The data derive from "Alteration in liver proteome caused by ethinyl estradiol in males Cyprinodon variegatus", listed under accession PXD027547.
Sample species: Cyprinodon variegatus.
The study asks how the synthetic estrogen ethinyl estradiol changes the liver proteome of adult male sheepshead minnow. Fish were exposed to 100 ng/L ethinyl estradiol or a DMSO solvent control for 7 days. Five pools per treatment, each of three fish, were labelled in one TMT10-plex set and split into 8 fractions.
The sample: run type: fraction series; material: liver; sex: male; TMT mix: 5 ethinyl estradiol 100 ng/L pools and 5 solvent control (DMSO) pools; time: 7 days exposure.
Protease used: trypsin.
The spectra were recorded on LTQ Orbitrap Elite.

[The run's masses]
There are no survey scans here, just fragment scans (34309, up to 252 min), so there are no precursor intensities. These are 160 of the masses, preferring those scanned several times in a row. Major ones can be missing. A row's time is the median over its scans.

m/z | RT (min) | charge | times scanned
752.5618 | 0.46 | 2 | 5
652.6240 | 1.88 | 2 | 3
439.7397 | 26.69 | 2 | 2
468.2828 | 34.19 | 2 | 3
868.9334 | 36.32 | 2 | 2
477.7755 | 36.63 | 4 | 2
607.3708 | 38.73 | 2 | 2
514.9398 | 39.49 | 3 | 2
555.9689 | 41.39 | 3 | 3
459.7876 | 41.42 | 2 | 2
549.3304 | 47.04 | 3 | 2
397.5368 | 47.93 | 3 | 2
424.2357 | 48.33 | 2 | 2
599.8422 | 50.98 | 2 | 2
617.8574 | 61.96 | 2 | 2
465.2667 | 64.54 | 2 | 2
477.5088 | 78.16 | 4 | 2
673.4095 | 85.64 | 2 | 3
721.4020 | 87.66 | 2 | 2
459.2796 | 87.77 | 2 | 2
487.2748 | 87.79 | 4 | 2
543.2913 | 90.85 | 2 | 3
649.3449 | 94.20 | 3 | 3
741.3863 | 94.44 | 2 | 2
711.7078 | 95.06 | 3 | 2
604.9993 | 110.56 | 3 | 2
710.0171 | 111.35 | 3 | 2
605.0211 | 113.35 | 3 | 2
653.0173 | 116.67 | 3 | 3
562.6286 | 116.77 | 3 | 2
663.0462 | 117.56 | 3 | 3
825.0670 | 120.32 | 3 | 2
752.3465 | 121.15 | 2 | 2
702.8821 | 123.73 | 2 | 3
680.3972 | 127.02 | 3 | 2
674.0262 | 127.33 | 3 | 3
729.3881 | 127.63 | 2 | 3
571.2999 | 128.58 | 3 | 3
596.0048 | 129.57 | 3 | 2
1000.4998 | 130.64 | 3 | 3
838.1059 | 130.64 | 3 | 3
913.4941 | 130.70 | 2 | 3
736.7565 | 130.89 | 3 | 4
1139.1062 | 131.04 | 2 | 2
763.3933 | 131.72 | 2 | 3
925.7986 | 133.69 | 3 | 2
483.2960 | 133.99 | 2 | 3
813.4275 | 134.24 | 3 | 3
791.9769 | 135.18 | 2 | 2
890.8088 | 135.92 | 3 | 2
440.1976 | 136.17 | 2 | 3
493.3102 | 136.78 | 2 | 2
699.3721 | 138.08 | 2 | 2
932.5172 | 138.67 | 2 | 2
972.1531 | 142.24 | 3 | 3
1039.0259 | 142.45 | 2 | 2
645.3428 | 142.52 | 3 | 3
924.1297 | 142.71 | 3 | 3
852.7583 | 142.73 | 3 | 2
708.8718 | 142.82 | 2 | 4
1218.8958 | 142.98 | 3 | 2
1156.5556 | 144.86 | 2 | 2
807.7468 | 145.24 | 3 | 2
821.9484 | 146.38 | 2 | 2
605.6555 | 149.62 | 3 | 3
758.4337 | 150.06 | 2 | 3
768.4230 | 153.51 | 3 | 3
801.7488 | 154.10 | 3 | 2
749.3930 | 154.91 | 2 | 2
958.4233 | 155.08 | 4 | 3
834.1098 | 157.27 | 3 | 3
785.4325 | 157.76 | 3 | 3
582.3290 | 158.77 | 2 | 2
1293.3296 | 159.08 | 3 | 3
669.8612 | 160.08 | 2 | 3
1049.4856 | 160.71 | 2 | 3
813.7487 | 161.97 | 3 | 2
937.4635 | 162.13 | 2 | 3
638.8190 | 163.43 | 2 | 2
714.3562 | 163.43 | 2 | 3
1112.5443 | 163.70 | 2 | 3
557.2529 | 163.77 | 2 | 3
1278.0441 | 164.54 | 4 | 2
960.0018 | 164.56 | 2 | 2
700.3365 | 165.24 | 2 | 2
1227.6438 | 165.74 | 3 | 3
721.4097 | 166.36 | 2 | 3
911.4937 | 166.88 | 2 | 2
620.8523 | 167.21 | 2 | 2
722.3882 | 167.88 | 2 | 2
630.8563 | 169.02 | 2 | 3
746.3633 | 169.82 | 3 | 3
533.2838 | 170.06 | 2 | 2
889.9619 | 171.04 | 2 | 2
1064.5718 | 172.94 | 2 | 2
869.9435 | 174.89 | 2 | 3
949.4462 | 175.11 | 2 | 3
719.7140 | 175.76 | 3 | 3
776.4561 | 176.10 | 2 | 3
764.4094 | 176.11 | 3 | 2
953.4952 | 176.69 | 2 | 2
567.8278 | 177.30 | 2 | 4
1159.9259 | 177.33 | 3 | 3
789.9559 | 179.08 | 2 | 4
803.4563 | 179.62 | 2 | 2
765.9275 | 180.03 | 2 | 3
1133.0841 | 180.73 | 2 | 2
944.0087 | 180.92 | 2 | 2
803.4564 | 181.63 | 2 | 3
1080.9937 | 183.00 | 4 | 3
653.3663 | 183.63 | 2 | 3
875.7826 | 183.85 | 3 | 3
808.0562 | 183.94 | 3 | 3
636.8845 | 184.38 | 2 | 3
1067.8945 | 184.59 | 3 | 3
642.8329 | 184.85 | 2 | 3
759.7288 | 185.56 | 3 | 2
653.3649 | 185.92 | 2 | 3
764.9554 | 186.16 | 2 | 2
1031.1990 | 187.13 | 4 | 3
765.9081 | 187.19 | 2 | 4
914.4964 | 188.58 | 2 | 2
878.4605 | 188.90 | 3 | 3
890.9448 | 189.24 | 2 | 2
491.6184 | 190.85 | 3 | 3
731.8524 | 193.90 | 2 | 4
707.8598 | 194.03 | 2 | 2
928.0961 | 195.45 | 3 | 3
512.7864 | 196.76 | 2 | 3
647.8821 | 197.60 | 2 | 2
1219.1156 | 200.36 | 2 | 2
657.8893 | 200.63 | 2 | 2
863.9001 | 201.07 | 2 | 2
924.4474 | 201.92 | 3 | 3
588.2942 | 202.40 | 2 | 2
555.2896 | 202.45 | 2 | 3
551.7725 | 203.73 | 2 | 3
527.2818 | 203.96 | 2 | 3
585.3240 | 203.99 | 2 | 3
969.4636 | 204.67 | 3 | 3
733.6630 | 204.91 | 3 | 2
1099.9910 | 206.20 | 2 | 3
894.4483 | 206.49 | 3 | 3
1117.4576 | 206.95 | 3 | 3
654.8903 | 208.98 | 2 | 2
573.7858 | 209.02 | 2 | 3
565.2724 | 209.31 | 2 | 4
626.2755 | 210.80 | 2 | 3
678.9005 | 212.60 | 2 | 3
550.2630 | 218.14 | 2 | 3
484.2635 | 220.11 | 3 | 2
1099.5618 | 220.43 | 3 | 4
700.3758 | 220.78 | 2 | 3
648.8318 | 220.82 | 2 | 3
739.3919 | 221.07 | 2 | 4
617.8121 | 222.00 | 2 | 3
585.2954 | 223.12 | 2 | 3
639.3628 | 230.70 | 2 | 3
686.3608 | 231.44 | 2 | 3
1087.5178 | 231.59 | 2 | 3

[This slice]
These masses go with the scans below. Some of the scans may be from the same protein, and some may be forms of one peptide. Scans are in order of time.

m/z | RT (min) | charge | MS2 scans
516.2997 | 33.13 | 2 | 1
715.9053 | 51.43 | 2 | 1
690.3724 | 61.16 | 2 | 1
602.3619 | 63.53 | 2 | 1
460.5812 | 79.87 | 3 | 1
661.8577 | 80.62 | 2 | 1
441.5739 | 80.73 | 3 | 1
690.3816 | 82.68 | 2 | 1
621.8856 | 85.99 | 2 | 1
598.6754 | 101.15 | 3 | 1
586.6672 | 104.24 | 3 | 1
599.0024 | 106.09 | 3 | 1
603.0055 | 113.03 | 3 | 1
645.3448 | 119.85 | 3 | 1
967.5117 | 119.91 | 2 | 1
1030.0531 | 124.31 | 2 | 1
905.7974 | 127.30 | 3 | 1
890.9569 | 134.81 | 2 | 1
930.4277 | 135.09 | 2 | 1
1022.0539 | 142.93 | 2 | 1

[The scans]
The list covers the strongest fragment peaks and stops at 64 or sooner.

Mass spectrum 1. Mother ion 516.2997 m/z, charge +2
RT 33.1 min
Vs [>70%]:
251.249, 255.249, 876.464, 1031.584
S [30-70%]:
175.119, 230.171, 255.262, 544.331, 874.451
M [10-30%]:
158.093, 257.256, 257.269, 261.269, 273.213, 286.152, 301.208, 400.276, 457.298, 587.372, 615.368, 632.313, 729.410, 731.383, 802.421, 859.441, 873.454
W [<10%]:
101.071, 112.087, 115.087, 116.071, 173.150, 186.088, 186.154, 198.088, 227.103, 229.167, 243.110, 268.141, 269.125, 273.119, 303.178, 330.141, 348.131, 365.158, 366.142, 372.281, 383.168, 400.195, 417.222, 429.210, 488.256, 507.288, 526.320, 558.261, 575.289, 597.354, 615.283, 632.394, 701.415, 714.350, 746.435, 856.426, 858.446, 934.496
Proposed peptide: [+229.1629]-AVGSANQR
Est. probability: 90%
Source protein: Arginase (A0A3Q2DDG9)
Explained peaks:
m/z 1031.584: prec
m/z 544.331: b4
m/z 230.171: whole tag
m/z 175.119: y1
m/z 301.208: b1
m/z 615.368: b5
m/z 457.298: b3
m/z 632.313: y6
m/z 729.410: b6
m/z 731.383: y7
m/z 273.213: a1
m/z 587.372: a5
m/z 400.276: b2
m/z 286.152: y2-NH3
m/z 158.093: y1-NH3
m/z 400.195: y3-NH3
m/z 372.281: a2
m/z 303.178: y2
m/z 575.289: y5
m/z 526.320: b4-H2O
m/z 112.087: immonium R-NH3
m/z 417.222: y3
m/z 488.256: y4
m/z 615.283: y6-NH3
m/z 101.071: immonium Q
m/z 701.415: a6
m/z 507.288: prec-H2O++
m/z 558.261: y5-NH3
m/z 714.350: y7-NH3
m/z 273.119: int. SAN
m/z 330.141: int. GSAN
m/z 597.354: b5-H2O

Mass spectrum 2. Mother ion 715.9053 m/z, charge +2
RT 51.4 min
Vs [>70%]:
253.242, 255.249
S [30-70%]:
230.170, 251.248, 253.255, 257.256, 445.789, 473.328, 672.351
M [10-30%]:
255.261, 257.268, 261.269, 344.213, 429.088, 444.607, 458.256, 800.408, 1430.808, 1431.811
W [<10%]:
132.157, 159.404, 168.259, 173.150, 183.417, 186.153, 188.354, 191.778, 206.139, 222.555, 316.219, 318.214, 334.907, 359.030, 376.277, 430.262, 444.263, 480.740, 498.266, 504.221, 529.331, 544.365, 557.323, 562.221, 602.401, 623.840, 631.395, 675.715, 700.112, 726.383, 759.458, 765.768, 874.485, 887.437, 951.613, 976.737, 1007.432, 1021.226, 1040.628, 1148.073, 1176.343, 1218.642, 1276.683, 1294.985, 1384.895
Proposed peptide: [+229.1629]-NNVDQSAPK[+229.1629]
Est. probability: 99%
Source protein: N-myc downstream regulated 1a (A0A3Q2E1Z3)
Explained peaks:
m/z 230.170: whole tag
m/z 473.328: y2
m/z 672.351: b4
m/z 458.256: b2
m/z 1431.811: prec isotope
m/z 1430.808: prec
m/z 800.408: b5
m/z 344.213: b1
m/z 430.262: a2
m/z 529.331: a3
m/z 887.437: b6
m/z 376.277: y1
m/z 544.365: y3
m/z 874.485: y6
m/z 557.323: b3
m/z 316.219: a1
m/z 759.458: y5
m/z 631.395: y4

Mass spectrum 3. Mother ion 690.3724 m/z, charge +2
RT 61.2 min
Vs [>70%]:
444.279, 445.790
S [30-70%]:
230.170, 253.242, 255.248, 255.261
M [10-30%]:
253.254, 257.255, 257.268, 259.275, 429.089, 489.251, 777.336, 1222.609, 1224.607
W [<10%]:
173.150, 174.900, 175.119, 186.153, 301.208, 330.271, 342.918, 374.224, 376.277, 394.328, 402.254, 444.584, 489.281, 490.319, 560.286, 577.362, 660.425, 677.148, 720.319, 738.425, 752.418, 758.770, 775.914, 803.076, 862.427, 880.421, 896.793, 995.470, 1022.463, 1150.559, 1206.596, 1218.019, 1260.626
Proposed peptide: [+229.1629]-GSN[+0.9840]AC[+57.0215]GINK[+229.1629]
Est. probability: 90%
Source protein: Cathepsin F (A0A3Q2DEW6)
Explained peaks:
m/z 230.170: whole tag
m/z 777.336: b6
m/z 489.251: b3
m/z 376.277: y1
m/z 720.319: b5
m/z 660.425: y4
m/z 490.319: y2
m/z 560.286: b4
m/z 374.224: b2

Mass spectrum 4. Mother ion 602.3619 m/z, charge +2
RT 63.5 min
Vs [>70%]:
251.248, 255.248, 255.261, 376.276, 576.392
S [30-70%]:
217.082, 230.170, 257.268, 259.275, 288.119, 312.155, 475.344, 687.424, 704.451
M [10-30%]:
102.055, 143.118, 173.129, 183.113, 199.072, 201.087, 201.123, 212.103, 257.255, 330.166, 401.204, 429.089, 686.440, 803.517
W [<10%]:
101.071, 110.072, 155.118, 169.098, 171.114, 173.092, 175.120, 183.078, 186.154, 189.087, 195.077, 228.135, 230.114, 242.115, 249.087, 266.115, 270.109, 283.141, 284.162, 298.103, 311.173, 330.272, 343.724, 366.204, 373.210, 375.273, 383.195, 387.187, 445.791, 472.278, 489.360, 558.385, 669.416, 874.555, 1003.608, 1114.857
Proposed peptide: LSEAVQTVK[+229.1629]
Est. probability: 99%
Source protein: Arginase (A0A3Q2DDG9)
Explained peaks:
m/z 376.276: y1
m/z 576.392: y3
m/z 230.170: whole tag
m/z 704.451: y4
m/z 288.119: int. SEA
m/z 312.155: b3-H2O
m/z 475.344: y2
m/z 687.424: y4-NH3
m/z 183.113: b2-H2O
m/z 201.123: b2
m/z 102.055: immonium E
m/z 173.129: a2
m/z 330.166: b3
m/z 803.517: y5
m/z 401.204: b4
m/z 686.440: y4-H2O
m/z 101.071: immonium Q
m/z 270.109: int. SEA-H2O
m/z 383.195: b4-H2O
m/z 387.187: int. SEAV
m/z 343.724: y4-H2O++
m/z 558.385: y3-H2O
m/z 874.555: y6
m/z 373.210: a4
m/z 1003.608: y7

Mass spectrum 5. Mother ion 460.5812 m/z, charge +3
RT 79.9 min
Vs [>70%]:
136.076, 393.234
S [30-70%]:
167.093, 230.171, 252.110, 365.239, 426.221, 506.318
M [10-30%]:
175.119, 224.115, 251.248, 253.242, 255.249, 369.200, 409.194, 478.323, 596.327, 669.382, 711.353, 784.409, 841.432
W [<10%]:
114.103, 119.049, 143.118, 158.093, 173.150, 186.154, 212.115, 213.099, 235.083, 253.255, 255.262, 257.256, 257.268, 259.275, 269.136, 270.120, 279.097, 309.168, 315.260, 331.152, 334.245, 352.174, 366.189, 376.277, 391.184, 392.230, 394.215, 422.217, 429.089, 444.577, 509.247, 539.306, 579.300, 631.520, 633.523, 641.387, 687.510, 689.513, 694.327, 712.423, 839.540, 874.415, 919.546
Proposed peptide: [+229.1629]-YLYDGIGH[+57.0215]R
Est. probability: 90%
Source protein: Ependymin-like (A0A3Q2CNJ9)
Explained peaks:
m/z 136.076: immonium Y
m/z 393.234: b1
m/z 506.318: b2
m/z 426.221: y3
m/z 230.171: whole tag
m/z 252.110: int. GH[+57.0215]
m/z 365.239: a1
m/z 784.409: b4
m/z 175.119: y1
m/z 596.327: y5
m/z 478.323: a2
m/z 369.200: y2
m/z 224.115: int. GH[+57.0215]-CO
m/z 409.194: y3-NH3
m/z 669.382: b3
m/z 711.353: y6
m/z 841.432: b5
m/z 352.174: y2-NH3
m/z 539.306: y4
m/z 579.300: y5-NH3
m/z 641.387: a3
m/z 694.327: y6-NH3
m/z 279.097: int. YD
m/z 158.093: y1-NH3
m/z 874.415: y7
m/z 422.217: int. GIGH[+57.0215]

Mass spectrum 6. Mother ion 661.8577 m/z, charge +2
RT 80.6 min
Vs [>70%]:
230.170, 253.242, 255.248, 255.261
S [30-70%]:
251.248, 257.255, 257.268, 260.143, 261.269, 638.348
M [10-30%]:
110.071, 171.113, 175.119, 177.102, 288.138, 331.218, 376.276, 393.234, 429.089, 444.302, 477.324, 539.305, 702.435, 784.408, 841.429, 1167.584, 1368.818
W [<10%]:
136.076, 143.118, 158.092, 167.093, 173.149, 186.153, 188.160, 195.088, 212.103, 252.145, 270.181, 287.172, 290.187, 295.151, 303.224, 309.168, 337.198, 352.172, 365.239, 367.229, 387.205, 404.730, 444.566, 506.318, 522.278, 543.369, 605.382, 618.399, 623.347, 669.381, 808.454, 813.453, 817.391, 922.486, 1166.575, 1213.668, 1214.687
Against scan 5, the neutral mass is about 57.02 Da lighter. The peaks in common include scan 5's b1, b2, b3, b4, b5 and y1. Shifted by that mass: scan 5's y5 to 539.305, y7 to 817.391.
Proposed peptide: [+229.1629]-YLYDGIGHR
Est. probability: 90%
Source protein: Ependymin-like (A0A3Q2CNJ9)
Explained peaks:
m/z 230.170: whole tag
m/z 539.305: y5
m/z 175.119: y1
m/z 110.071: immonium H
m/z 784.408: b4
m/z 393.234: b1
m/z 841.429: b5
m/z 136.076: immonium Y
m/z 506.318: b2
m/z 352.172: y3-NH3
m/z 365.239: a1
m/z 158.092: y1-NH3
m/z 295.151: y2-NH3
m/z 817.391: y7
m/z 669.381: b3
m/z 522.278: y5-NH3

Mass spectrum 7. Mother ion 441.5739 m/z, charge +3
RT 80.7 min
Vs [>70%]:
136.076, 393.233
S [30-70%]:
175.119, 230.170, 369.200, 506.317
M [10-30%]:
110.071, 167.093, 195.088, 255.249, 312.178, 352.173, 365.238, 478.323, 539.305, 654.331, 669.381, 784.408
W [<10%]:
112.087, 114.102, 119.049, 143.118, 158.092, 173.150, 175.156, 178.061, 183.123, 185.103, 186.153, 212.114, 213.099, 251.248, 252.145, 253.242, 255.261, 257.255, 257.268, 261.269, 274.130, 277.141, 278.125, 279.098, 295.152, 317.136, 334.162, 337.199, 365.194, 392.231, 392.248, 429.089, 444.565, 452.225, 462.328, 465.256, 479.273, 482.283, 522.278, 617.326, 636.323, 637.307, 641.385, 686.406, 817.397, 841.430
The same neutral mass as scan 6, in a different charge state and at about the same time. Shared peaks include scan 6's b1, b2, b3, b4, b5, y1, y5 and y7.
Proposed peptide: [+229.1629]-YLYDGIGHR
Est. probability: 99%
Source protein: Ependymin-like (A0A3Q2CNJ9)
Explained peaks:
m/z 136.076: immonium Y
m/z 393.233: b1
m/z 506.317: b2
m/z 369.200: y3
m/z 230.170: whole tag
m/z 175.119: y1
m/z 365.238: a1
m/z 539.305: y5
m/z 784.408: b4
m/z 195.088: int. GH
m/z 478.323: a2
m/z 654.331: y6
m/z 110.071: immonium H
m/z 352.173: y3-NH3
m/z 312.178: y2
m/z 669.381: b3
m/z 167.093: int. GH-CO
m/z 158.092: y1-NH3
m/z 295.152: y2-NH3
m/z 482.283: y4
m/z 841.430: b5
m/z 185.103: y3++
m/z 522.278: y5-NH3
m/z 641.385: a3
m/z 279.098: int. YD
m/z 637.307: y6-NH3
m/z 636.323: y6-H2O
m/z 465.256: y4-NH3
m/z 112.087: immonium R-NH3
m/z 817.397: y7
m/z 365.194: int. GIGH

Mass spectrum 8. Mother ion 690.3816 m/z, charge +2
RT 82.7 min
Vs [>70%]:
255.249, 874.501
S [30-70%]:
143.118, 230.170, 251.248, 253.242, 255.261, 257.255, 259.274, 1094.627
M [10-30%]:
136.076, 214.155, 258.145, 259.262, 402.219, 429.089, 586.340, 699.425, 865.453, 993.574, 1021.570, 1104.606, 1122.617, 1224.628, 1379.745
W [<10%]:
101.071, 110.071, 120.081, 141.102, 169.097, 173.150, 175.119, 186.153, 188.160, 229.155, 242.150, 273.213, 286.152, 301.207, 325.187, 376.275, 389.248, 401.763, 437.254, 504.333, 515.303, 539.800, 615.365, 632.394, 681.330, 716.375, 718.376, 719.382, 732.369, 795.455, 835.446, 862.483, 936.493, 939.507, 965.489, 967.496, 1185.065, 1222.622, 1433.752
Proposed peptide: [+229.1629]-AVDALYSQQR
Est. probability: 90%
Source protein: Solute carrier family 3 member 2 (A0A3Q2EAU9)
Explained peaks:
m/z 230.170: whole tag
m/z 865.453: y7
m/z 586.340: b4
m/z 1379.745: prec
m/z 136.076: immonium Y
m/z 699.425: b5
m/z 515.303: b3
m/z 175.119: y1
m/z 301.207: b1
m/z 273.213: a1
m/z 286.152: y2-NH3
m/z 101.071: immonium Q
m/z 681.330: y5
m/z 862.483: b6

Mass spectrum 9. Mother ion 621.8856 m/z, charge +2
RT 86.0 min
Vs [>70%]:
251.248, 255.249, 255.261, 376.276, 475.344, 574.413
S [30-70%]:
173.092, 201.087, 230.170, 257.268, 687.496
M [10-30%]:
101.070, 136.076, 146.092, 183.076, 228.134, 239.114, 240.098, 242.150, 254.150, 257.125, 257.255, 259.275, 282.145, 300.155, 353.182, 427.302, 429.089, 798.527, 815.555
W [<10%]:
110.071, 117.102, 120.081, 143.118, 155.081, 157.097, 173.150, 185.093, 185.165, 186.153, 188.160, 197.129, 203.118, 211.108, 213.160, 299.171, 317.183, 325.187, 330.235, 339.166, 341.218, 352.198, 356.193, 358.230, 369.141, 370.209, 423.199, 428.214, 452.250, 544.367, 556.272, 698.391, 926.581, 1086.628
Proposed peptide: EAVQQLVVK[+229.1629]
Est. probability: 99%
Source protein: N-myc downstream regulated 1a (A0A3Q2E1Z3)
Explained peaks:
m/z 475.344: y2
m/z 574.413: y3
m/z 376.276: y1
m/z 201.087: b2
m/z 230.170: whole tag
m/z 687.496: y4
m/z 173.092: a2
m/z 101.070: immonium Q
m/z 815.555: y5
m/z 300.155: b3
m/z 798.527: y5-NH3
m/z 183.076: b2-H2O
m/z 282.145: b3-H2O
m/z 356.193: int. VQQ
m/z 926.581: y6-NH3
m/z 299.171: int. AVQ
m/z 370.209: int. QQL
m/z 428.214: b4
m/z 556.272: b5
m/z 341.218: int. QLV

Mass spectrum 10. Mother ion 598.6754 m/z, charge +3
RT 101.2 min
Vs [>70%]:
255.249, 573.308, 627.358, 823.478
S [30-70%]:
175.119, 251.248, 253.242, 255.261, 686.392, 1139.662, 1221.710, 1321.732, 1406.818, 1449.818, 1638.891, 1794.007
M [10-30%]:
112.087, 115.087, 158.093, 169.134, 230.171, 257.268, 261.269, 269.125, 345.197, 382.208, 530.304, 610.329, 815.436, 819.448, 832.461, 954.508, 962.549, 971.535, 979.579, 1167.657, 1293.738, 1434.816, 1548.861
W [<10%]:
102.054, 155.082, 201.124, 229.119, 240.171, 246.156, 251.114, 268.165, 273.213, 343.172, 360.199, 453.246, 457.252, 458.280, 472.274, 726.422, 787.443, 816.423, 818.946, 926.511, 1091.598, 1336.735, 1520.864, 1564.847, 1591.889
Proposed peptide: [+229.1629]-DLDIERPVPGINAR
Est. probability: 99%
Source protein: N-myc downstream regulated 1a (A0A3Q2E1Z3)
Explained peaks:
m/z 573.308: b3
m/z 627.358: y6
m/z 823.478: y8
m/z 1794.007: prec
m/z 1321.732: b10
m/z 1221.710: y11
m/z 175.119: y1
m/z 1406.818: a11
m/z 1449.818: y13
m/z 1139.662: a8
m/z 686.392: b4
m/z 345.197: b1
m/z 1167.657: b8
m/z 1293.738: a10
m/z 954.508: b6-NH3
m/z 230.171: whole tag
m/z 971.535: b6
m/z 382.208: int. PGIN
m/z 962.549: y9-NH3
m/z 158.093: y1-NH3
m/z 1548.861: b12
m/z 815.436: b5
m/z 979.579: y9
m/z 112.087: immonium R-NH3
m/z 610.329: y6-NH3
m/z 530.304: y5
m/z 1434.816: b11
m/z 726.422: y7
m/z 155.082: int. PG
m/z 1336.735: y12
m/z 458.280: b2
m/z 343.172: y3-NH3
m/z 102.054: immonium E
m/z 453.246: int. PGINA
m/z 201.124: int. LD-CO
m/z 1091.598: y10-NH3
m/z 246.156: y2
m/z 1520.864: a12
m/z 787.443: a5
m/z 268.165: int. PGI
m/z 360.199: y3
m/z 229.119: int. LD

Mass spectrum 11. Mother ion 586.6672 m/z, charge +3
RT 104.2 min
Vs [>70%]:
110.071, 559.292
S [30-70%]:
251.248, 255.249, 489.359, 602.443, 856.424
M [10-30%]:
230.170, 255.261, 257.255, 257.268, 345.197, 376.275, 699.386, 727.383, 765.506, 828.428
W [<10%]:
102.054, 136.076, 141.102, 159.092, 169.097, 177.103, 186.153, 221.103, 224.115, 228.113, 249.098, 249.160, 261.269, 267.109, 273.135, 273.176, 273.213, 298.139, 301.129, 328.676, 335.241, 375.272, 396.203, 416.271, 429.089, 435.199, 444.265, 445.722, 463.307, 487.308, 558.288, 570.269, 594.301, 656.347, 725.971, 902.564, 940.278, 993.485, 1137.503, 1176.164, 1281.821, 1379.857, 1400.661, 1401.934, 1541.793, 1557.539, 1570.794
Proposed peptide: [+229.1629]-DVDPAEHYILK[+229.1629]
Est. probability: 99%
Source protein: Arginase (A0A3Q2DDG9)
Explained peaks:
m/z 559.292: b3
m/z 110.071: immonium H
m/z 856.424: b6
m/z 489.359: y2
m/z 602.443: y3
m/z 230.170: whole tag
m/z 376.275: y1
m/z 727.383: b5
m/z 765.506: y4
m/z 828.428: a6
m/z 699.386: a5
m/z 345.197: b1
m/z 301.129: int. HY
m/z 656.347: b4
m/z 273.135: int. HY-CO
m/z 993.485: b7
m/z 267.109: int. EH
m/z 444.265: b2
m/z 136.076: immonium Y
m/z 102.054: immonium E
m/z 435.199: int. PAEH
m/z 298.139: int. PAE
m/z 416.271: a2
m/z 249.098: int. EH-H2O
m/z 169.097: int. PA
m/z 902.564: y5
m/z 141.102: int. PA-CO

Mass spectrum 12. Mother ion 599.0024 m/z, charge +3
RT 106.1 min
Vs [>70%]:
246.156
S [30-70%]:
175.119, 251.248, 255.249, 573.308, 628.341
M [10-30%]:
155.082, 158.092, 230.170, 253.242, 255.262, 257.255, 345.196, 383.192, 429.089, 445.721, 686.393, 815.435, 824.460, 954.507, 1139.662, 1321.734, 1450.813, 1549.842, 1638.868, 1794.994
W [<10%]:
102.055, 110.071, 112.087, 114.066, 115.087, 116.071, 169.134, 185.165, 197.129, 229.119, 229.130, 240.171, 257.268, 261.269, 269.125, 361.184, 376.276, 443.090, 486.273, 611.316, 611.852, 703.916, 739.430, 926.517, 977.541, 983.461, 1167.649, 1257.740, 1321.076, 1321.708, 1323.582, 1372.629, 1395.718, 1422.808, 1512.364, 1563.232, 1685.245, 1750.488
Compared with scan 10, this peptide measures about 0.98 Da heavier. The peaks in common include that scan's b1, b3, b4, b5, b8, b10, y1 and y2. Shifted by that mass: scan 10's b12 to 1549.842, y3 to 361.184, y6 to 628.341, y8 to 824.460, y13 to 1450.813.
Proposed peptide: [+229.1629]-DLDIERPVPGIN[+0.9840]AR
Est. probability: 99%
Source protein: N-myc downstream regulated 1a (A0A3Q2E1Z3)
Explained peaks:
m/z 246.156: y2
m/z 573.308: b3
m/z 628.341: y6
m/z 175.119: y1
m/z 824.460: y8
m/z 1321.734: b10
m/z 230.170: whole tag
m/z 686.393: b4
m/z 1139.662: a8
m/z 1794.994: prec
m/z 1450.813: y13
m/z 1549.842: b12
m/z 158.092: y1-NH3
m/z 383.192: int. PGIN[+0.9840]
m/z 345.196: b1
m/z 815.435: b5
m/z 155.082: int. PG
m/z 954.507: b6-NH3
m/z 611.852: y11++
m/z 229.130: y2-NH3
m/z 169.134: int. PV-CO
m/z 486.273: b6++
m/z 112.087: immonium R-NH3
m/z 1167.649: b8
m/z 611.316: y6-NH3
m/z 229.119: int. LD
m/z 197.129: int. PV
m/z 361.184: y3
m/z 102.055: immonium E

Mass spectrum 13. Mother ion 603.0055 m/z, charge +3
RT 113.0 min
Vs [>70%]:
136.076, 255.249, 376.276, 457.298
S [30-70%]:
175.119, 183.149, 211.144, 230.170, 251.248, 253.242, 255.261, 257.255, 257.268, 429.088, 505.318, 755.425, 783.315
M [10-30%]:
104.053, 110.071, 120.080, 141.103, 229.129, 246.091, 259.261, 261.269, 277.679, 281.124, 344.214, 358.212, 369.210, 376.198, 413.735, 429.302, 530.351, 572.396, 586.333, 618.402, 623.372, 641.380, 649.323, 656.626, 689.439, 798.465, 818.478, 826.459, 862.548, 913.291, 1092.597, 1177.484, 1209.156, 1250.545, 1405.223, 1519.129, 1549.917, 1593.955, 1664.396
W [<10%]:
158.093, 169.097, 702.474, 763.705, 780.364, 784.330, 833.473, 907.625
Proposed peptide: [+229.1629]-GGLPSNAYEAIEK[+229.1629]
Est. probability: 99%
Source protein: Cathepsin F (A0A3Q2DEW6)
Explained peaks:
m/z 457.298: b3
m/z 376.276: y1
m/z 136.076: immonium Y
m/z 230.170: whole tag
m/z 505.318: y2
m/z 755.425: b6
m/z 429.302: a3
m/z 641.380: b5
m/z 618.402: y3
m/z 623.372: b5-H2O
m/z 826.459: b7
m/z 798.465: a7
m/z 818.478: y5
m/z 689.439: y4
m/z 344.214: b2

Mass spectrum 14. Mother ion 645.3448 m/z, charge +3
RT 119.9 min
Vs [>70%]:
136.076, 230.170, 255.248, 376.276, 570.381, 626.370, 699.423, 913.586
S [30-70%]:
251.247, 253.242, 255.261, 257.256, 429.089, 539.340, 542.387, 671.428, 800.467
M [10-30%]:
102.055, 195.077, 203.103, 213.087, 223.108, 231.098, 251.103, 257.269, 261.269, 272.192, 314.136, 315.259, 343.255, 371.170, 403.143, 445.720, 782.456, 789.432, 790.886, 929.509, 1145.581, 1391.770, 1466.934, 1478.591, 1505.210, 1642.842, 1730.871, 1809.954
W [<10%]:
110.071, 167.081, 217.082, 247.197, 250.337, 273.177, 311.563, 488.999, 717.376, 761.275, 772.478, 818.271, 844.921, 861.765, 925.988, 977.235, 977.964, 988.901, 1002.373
Proposed peptide: [+229.1629]-LGGLETETDYSYK[+229.1629]
Est. probability: 99%
Source protein: Cathepsin F (A0A3Q2DEW6)
Explained peaks:
m/z 376.276: y1
m/z 699.423: b5
m/z 136.076: immonium Y
m/z 626.370: y3
m/z 570.381: b4
m/z 230.170: whole tag
m/z 539.340: y2
m/z 542.387: a4
m/z 800.467: b6
m/z 671.428: a5
m/z 102.055: immonium E
m/z 343.255: b1
m/z 782.456: b6-H2O
m/z 929.509: b7
m/z 789.432: y4
m/z 315.259: a1
m/z 1145.581: b9
m/z 772.478: a6

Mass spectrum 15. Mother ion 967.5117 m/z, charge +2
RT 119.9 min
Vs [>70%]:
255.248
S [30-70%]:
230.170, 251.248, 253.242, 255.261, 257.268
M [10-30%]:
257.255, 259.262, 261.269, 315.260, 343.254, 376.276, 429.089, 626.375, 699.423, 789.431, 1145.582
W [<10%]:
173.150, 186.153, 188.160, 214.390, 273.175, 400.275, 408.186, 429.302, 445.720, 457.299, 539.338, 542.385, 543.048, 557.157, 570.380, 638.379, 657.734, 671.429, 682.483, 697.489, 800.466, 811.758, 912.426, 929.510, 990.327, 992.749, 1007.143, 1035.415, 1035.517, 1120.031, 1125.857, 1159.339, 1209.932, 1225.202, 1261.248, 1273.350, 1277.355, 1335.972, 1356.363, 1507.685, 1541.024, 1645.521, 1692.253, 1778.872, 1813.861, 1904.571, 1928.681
The same neutral mass as scan 14, at another charge and at about the same time. Recurring here: scan 14's b5, b6, b7, b9, y1, y2, y3 and y4.
Proposed peptide: [+229.1629]-LGGLETETDYSYK[+229.1629]
Est. probability: 99%
Source protein: Cathepsin F (A0A3Q2DEW6)
Explained peaks:
m/z 230.170: whole tag
m/z 343.254: b1
m/z 1145.582: b9
m/z 789.431: y4
m/z 315.260: a1
m/z 376.276: y1
m/z 699.423: b5
m/z 626.375: y3
m/z 539.338: y2
m/z 542.385: a4
m/z 400.275: b2
m/z 570.380: b4
m/z 671.429: a5
m/z 800.466: b6
m/z 457.299: b3
m/z 929.510: b7
m/z 429.302: a3

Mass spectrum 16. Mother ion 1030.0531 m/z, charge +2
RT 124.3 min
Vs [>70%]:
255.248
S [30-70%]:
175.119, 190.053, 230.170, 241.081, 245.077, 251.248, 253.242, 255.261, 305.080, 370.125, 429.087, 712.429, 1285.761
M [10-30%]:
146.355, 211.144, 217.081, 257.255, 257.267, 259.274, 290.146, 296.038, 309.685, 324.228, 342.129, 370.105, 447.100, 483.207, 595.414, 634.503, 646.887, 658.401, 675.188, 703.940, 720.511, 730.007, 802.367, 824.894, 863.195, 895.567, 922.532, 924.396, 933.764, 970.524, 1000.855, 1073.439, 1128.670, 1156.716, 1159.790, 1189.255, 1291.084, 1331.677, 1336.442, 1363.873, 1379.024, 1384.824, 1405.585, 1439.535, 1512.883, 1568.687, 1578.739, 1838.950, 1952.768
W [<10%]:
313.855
Proposed peptide: [+42.0106]-M[+15.9949]DEIQVESK[+229.1629]PLLVDR
Est. probability: 99%
Source protein: N-myc downstream regulated 1a (A0A3Q2E1Z3)
Explained peaks:
m/z 175.119: y1
m/z 190.053: b1
m/z 370.125: b3-CH4SO
m/z 230.170: whole tag
m/z 712.429: y6
m/z 241.081: b2-CH4SO
m/z 305.080: b2
m/z 1285.761: y9
m/z 1156.716: y8
m/z 1512.883: y11
m/z 1384.824: y10
m/z 483.207: b4-CH4SO
m/z 290.146: y2

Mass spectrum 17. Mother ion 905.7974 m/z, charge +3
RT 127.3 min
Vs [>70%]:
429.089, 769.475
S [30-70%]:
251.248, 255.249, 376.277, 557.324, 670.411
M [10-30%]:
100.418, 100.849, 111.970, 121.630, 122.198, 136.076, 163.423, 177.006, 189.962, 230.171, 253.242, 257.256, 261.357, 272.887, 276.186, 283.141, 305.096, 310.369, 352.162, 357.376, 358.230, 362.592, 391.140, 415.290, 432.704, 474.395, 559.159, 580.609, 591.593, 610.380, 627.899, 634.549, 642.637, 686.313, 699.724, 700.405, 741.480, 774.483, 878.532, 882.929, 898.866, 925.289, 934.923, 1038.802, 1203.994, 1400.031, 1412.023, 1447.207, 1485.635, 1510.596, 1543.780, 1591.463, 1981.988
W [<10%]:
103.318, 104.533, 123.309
Proposed peptide: [+229.1629]-QQAIVPGQC[+57.0215]YELEDGTSSFK[+229.1629]
Est. probability: 90%
Source protein: Heterogeneous nuclear ribonucleoprotein L2 (A0A3Q2EFL3)
Explained peaks:
m/z 769.475: b5
m/z 670.411: b4
m/z 557.324: b3
m/z 376.277: y1
m/z 230.171: whole tag
m/z 358.230: b1
m/z 283.141: int. PGQ
m/z 741.480: a5
m/z 610.380: y3
m/z 136.076: immonium Y

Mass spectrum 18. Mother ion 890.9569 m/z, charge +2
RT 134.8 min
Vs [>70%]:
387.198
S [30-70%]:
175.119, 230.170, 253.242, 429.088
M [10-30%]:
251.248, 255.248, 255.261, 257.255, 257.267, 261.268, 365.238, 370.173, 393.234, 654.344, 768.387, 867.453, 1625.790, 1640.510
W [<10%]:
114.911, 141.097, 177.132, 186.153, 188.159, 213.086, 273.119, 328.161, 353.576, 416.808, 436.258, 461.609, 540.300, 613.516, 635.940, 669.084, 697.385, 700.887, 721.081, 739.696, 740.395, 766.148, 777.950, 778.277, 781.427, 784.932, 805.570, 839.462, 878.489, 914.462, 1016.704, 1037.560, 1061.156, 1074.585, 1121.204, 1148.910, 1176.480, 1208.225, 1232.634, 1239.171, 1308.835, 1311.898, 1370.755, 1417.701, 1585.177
Proposed peptide: [+229.1629]-YFNNVIGIEDPDR
Est. probability: 99%
Source protein: Ependymin-like (A0A3Q2CNJ9)
Explained peaks:
m/z 387.198: y3
m/z 230.170: whole tag
m/z 175.119: y1
m/z 768.387: b4
m/z 370.173: y3-NH3
m/z 867.453: b5
m/z 393.234: b1
m/z 365.238: a1
m/z 654.344: b3
m/z 273.119: y2-NH3
m/z 1037.560: b7
m/z 839.462: a5
m/z 740.395: a4
m/z 328.161: int. NNV
m/z 540.300: b2
m/z 914.462: y8

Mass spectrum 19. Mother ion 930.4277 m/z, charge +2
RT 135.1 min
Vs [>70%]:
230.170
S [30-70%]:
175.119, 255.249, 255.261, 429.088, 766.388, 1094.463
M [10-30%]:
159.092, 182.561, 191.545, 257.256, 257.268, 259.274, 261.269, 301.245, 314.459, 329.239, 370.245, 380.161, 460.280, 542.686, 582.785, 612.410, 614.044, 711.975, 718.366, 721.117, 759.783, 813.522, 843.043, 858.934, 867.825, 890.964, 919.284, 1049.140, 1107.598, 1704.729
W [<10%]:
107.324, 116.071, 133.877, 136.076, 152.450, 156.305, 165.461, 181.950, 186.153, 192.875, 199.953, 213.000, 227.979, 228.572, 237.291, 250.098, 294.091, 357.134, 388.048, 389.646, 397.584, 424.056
Proposed peptide: [+229.1629]-VMEETC[+57.0215]DYLWER
Est. probability: 90%
Source protein: Arginase (A0A3Q2DDG9)
Explained peaks:
m/z 230.170: whole tag
m/z 766.388: y5
m/z 1094.463: b7
m/z 175.119: y1
m/z 159.092: immonium W
m/z 301.245: a1
m/z 460.280: b2
m/z 329.239: b1
m/z 718.366: b4
m/z 136.076: immonium Y

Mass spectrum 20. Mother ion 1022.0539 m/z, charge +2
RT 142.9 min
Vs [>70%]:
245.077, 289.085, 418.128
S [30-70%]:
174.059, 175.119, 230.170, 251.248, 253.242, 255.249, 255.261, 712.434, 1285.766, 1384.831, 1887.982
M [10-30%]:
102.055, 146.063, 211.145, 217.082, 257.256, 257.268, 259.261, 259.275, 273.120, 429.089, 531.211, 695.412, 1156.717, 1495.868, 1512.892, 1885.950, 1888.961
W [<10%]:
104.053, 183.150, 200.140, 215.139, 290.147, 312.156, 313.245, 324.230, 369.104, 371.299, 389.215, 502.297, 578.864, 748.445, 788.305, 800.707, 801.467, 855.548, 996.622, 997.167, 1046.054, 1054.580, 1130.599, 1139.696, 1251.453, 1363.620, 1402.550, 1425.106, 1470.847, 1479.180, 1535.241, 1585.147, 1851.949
Compared with scan 16, the neutral mass is about 16.00 Da lighter. Shared peaks include scan 16's y1, y2, y6, y8, y9, y10 and y11. Moved by the same mass: scan 16's b1 to 174.059, b2 to 289.085.
Proposed peptide: [+42.0106]-MDEIQVESK[+229.1629]PLLVDR
Est. probability: 99%
Source protein: N-myc downstream regulated 1a (A0A3Q2E1Z3)
Explained peaks:
m/z 289.085: b2
m/z 245.077: int. DE
m/z 418.128: b3
m/z 174.059: b1
m/z 175.119: y1
m/z 230.170: whole tag
m/z 712.434: y6
m/z 1285.766: y9
m/z 1384.831: y10
m/z 1512.892: y11
m/z 1156.717: y8
m/z 1495.868: y11-NH3
m/z 531.211: b4
m/z 102.055: immonium E
m/z 217.082: int. ES
m/z 146.063: a1
m/z 273.120: y2-NH3
m/z 695.412: y6-NH3
m/z 211.145: int. PL
m/z 1851.949: b14-NH3
m/z 502.297: y4
m/z 578.864: y8++
m/z 104.053: immonium M
m/z 748.445: y11-NH3++
m/z 324.230: int. PLL
m/z 290.147: y2
m/z 183.150: int. PL-CO
m/z 1139.696: y8-NH3
m/z 389.215: y3

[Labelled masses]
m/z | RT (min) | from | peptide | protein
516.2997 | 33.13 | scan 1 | [+229.1629]-AVGSANQR | Arginase (A0A3Q2DDG9)
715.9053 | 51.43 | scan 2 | [+229.1629]-NNVDQSAPK[+229.1629] | N-myc downstream regulated 1a (A0A3Q2E1Z3)
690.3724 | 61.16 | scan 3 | [+229.1629]-GSN[+0.9840]AC[+57.0215]GINK[+229.1629] | Cathepsin F (A0A3Q2DEW6)
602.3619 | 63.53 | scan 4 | LSEAVQTVK[+229.1629] | Arginase (A0A3Q2DDG9)
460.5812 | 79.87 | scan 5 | [+229.1629]-YLYDGIGH[+57.0215]R | Ependymin-like (A0A3Q2CNJ9)
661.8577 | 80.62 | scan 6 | [+229.1629]-YLYDGIGHR | Ependymin-like (A0A3Q2CNJ9)
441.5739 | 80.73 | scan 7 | [+229.1629]-YLYDGIGHR | Ependymin-like (A0A3Q2CNJ9)
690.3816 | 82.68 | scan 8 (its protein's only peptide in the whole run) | [+229.1629]-AVDALYSQQR | Solute carrier family 3 member 2 (A0A3Q2EAU9) (rests on one peptide)
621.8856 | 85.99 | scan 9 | EAVQQLVVK[+229.1629] | N-myc downstream regulated 1a (A0A3Q2E1Z3)
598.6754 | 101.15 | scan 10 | [+229.1629]-DLDIERPVPGINAR | N-myc downstream regulated 1a (A0A3Q2E1Z3)
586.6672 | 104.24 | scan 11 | [+229.1629]-DVDPAEHYILK[+229.1629] | Arginase (A0A3Q2DDG9)
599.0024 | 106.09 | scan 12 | [+229.1629]-DLDIERPVPGIN[+0.9840]AR | N-myc downstream regulated 1a (A0A3Q2E1Z3)
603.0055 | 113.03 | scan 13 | [+229.1629]-GGLPSNAYEAIEK[+229.1629] | Cathepsin F (A0A3Q2DEW6)
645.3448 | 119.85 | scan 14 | [+229.1629]-LGGLETETDYSYK[+229.1629] | Cathepsin F (A0A3Q2DEW6)
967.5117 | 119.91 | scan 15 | [+229.1629]-LGGLETETDYSYK[+229.1629] | Cathepsin F (A0A3Q2DEW6)
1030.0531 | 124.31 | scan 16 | [+42.0106]-M[+15.9949]DEIQVESK[+229.1629]PLLVDR | N-myc downstream regulated 1a (A0A3Q2E1Z3)
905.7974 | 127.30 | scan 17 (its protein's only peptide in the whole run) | [+229.1629]-QQAIVPGQC[+57.0215]YELEDGTSSFK[+229.1629] | Heterogeneous nuclear ribonucleoprotein L2 (A0A3Q2EFL3) (rests on one peptide)
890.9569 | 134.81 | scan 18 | [+229.1629]-YFNNVIGIEDPDR | Ependymin-like (A0A3Q2CNJ9)
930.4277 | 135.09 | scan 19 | [+229.1629]-VMEETC[+57.0215]DYLWER | Arginase (A0A3Q2DDG9)
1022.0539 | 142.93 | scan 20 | [+42.0106]-MDEIQVESK[+229.1629]PLLVDR | N-myc downstream regulated 1a (A0A3Q2E1Z3)

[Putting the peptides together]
- Scans 1, 4, 11 and 19: 4 peptides of Arginase (A0A3Q2DDG9). These scans cover residues 105-121, 214-224 and 244-255 of its 354 residues.
- Scans 2, 9, 10, 12, 16 and 20: 4 peptides of N-myc downstream regulated 1a (A0A3Q2E1Z3). These scans cover residues 1-15, 22-30, 233-246 and 374-382 of its 388 residues.
- Scans 3, 13, 14 and 15: 3 peptides of Cathepsin F (A0A3Q2DEW6). These scans cover residues 322-347 and 455-463 of its 471 residues.
- Scans 5, 6, 7 and 18: 2 peptides of Ependymin-like (A0A3Q2CNJ9). These scans cover residues 47-55 and 172-184 of its 214 residues.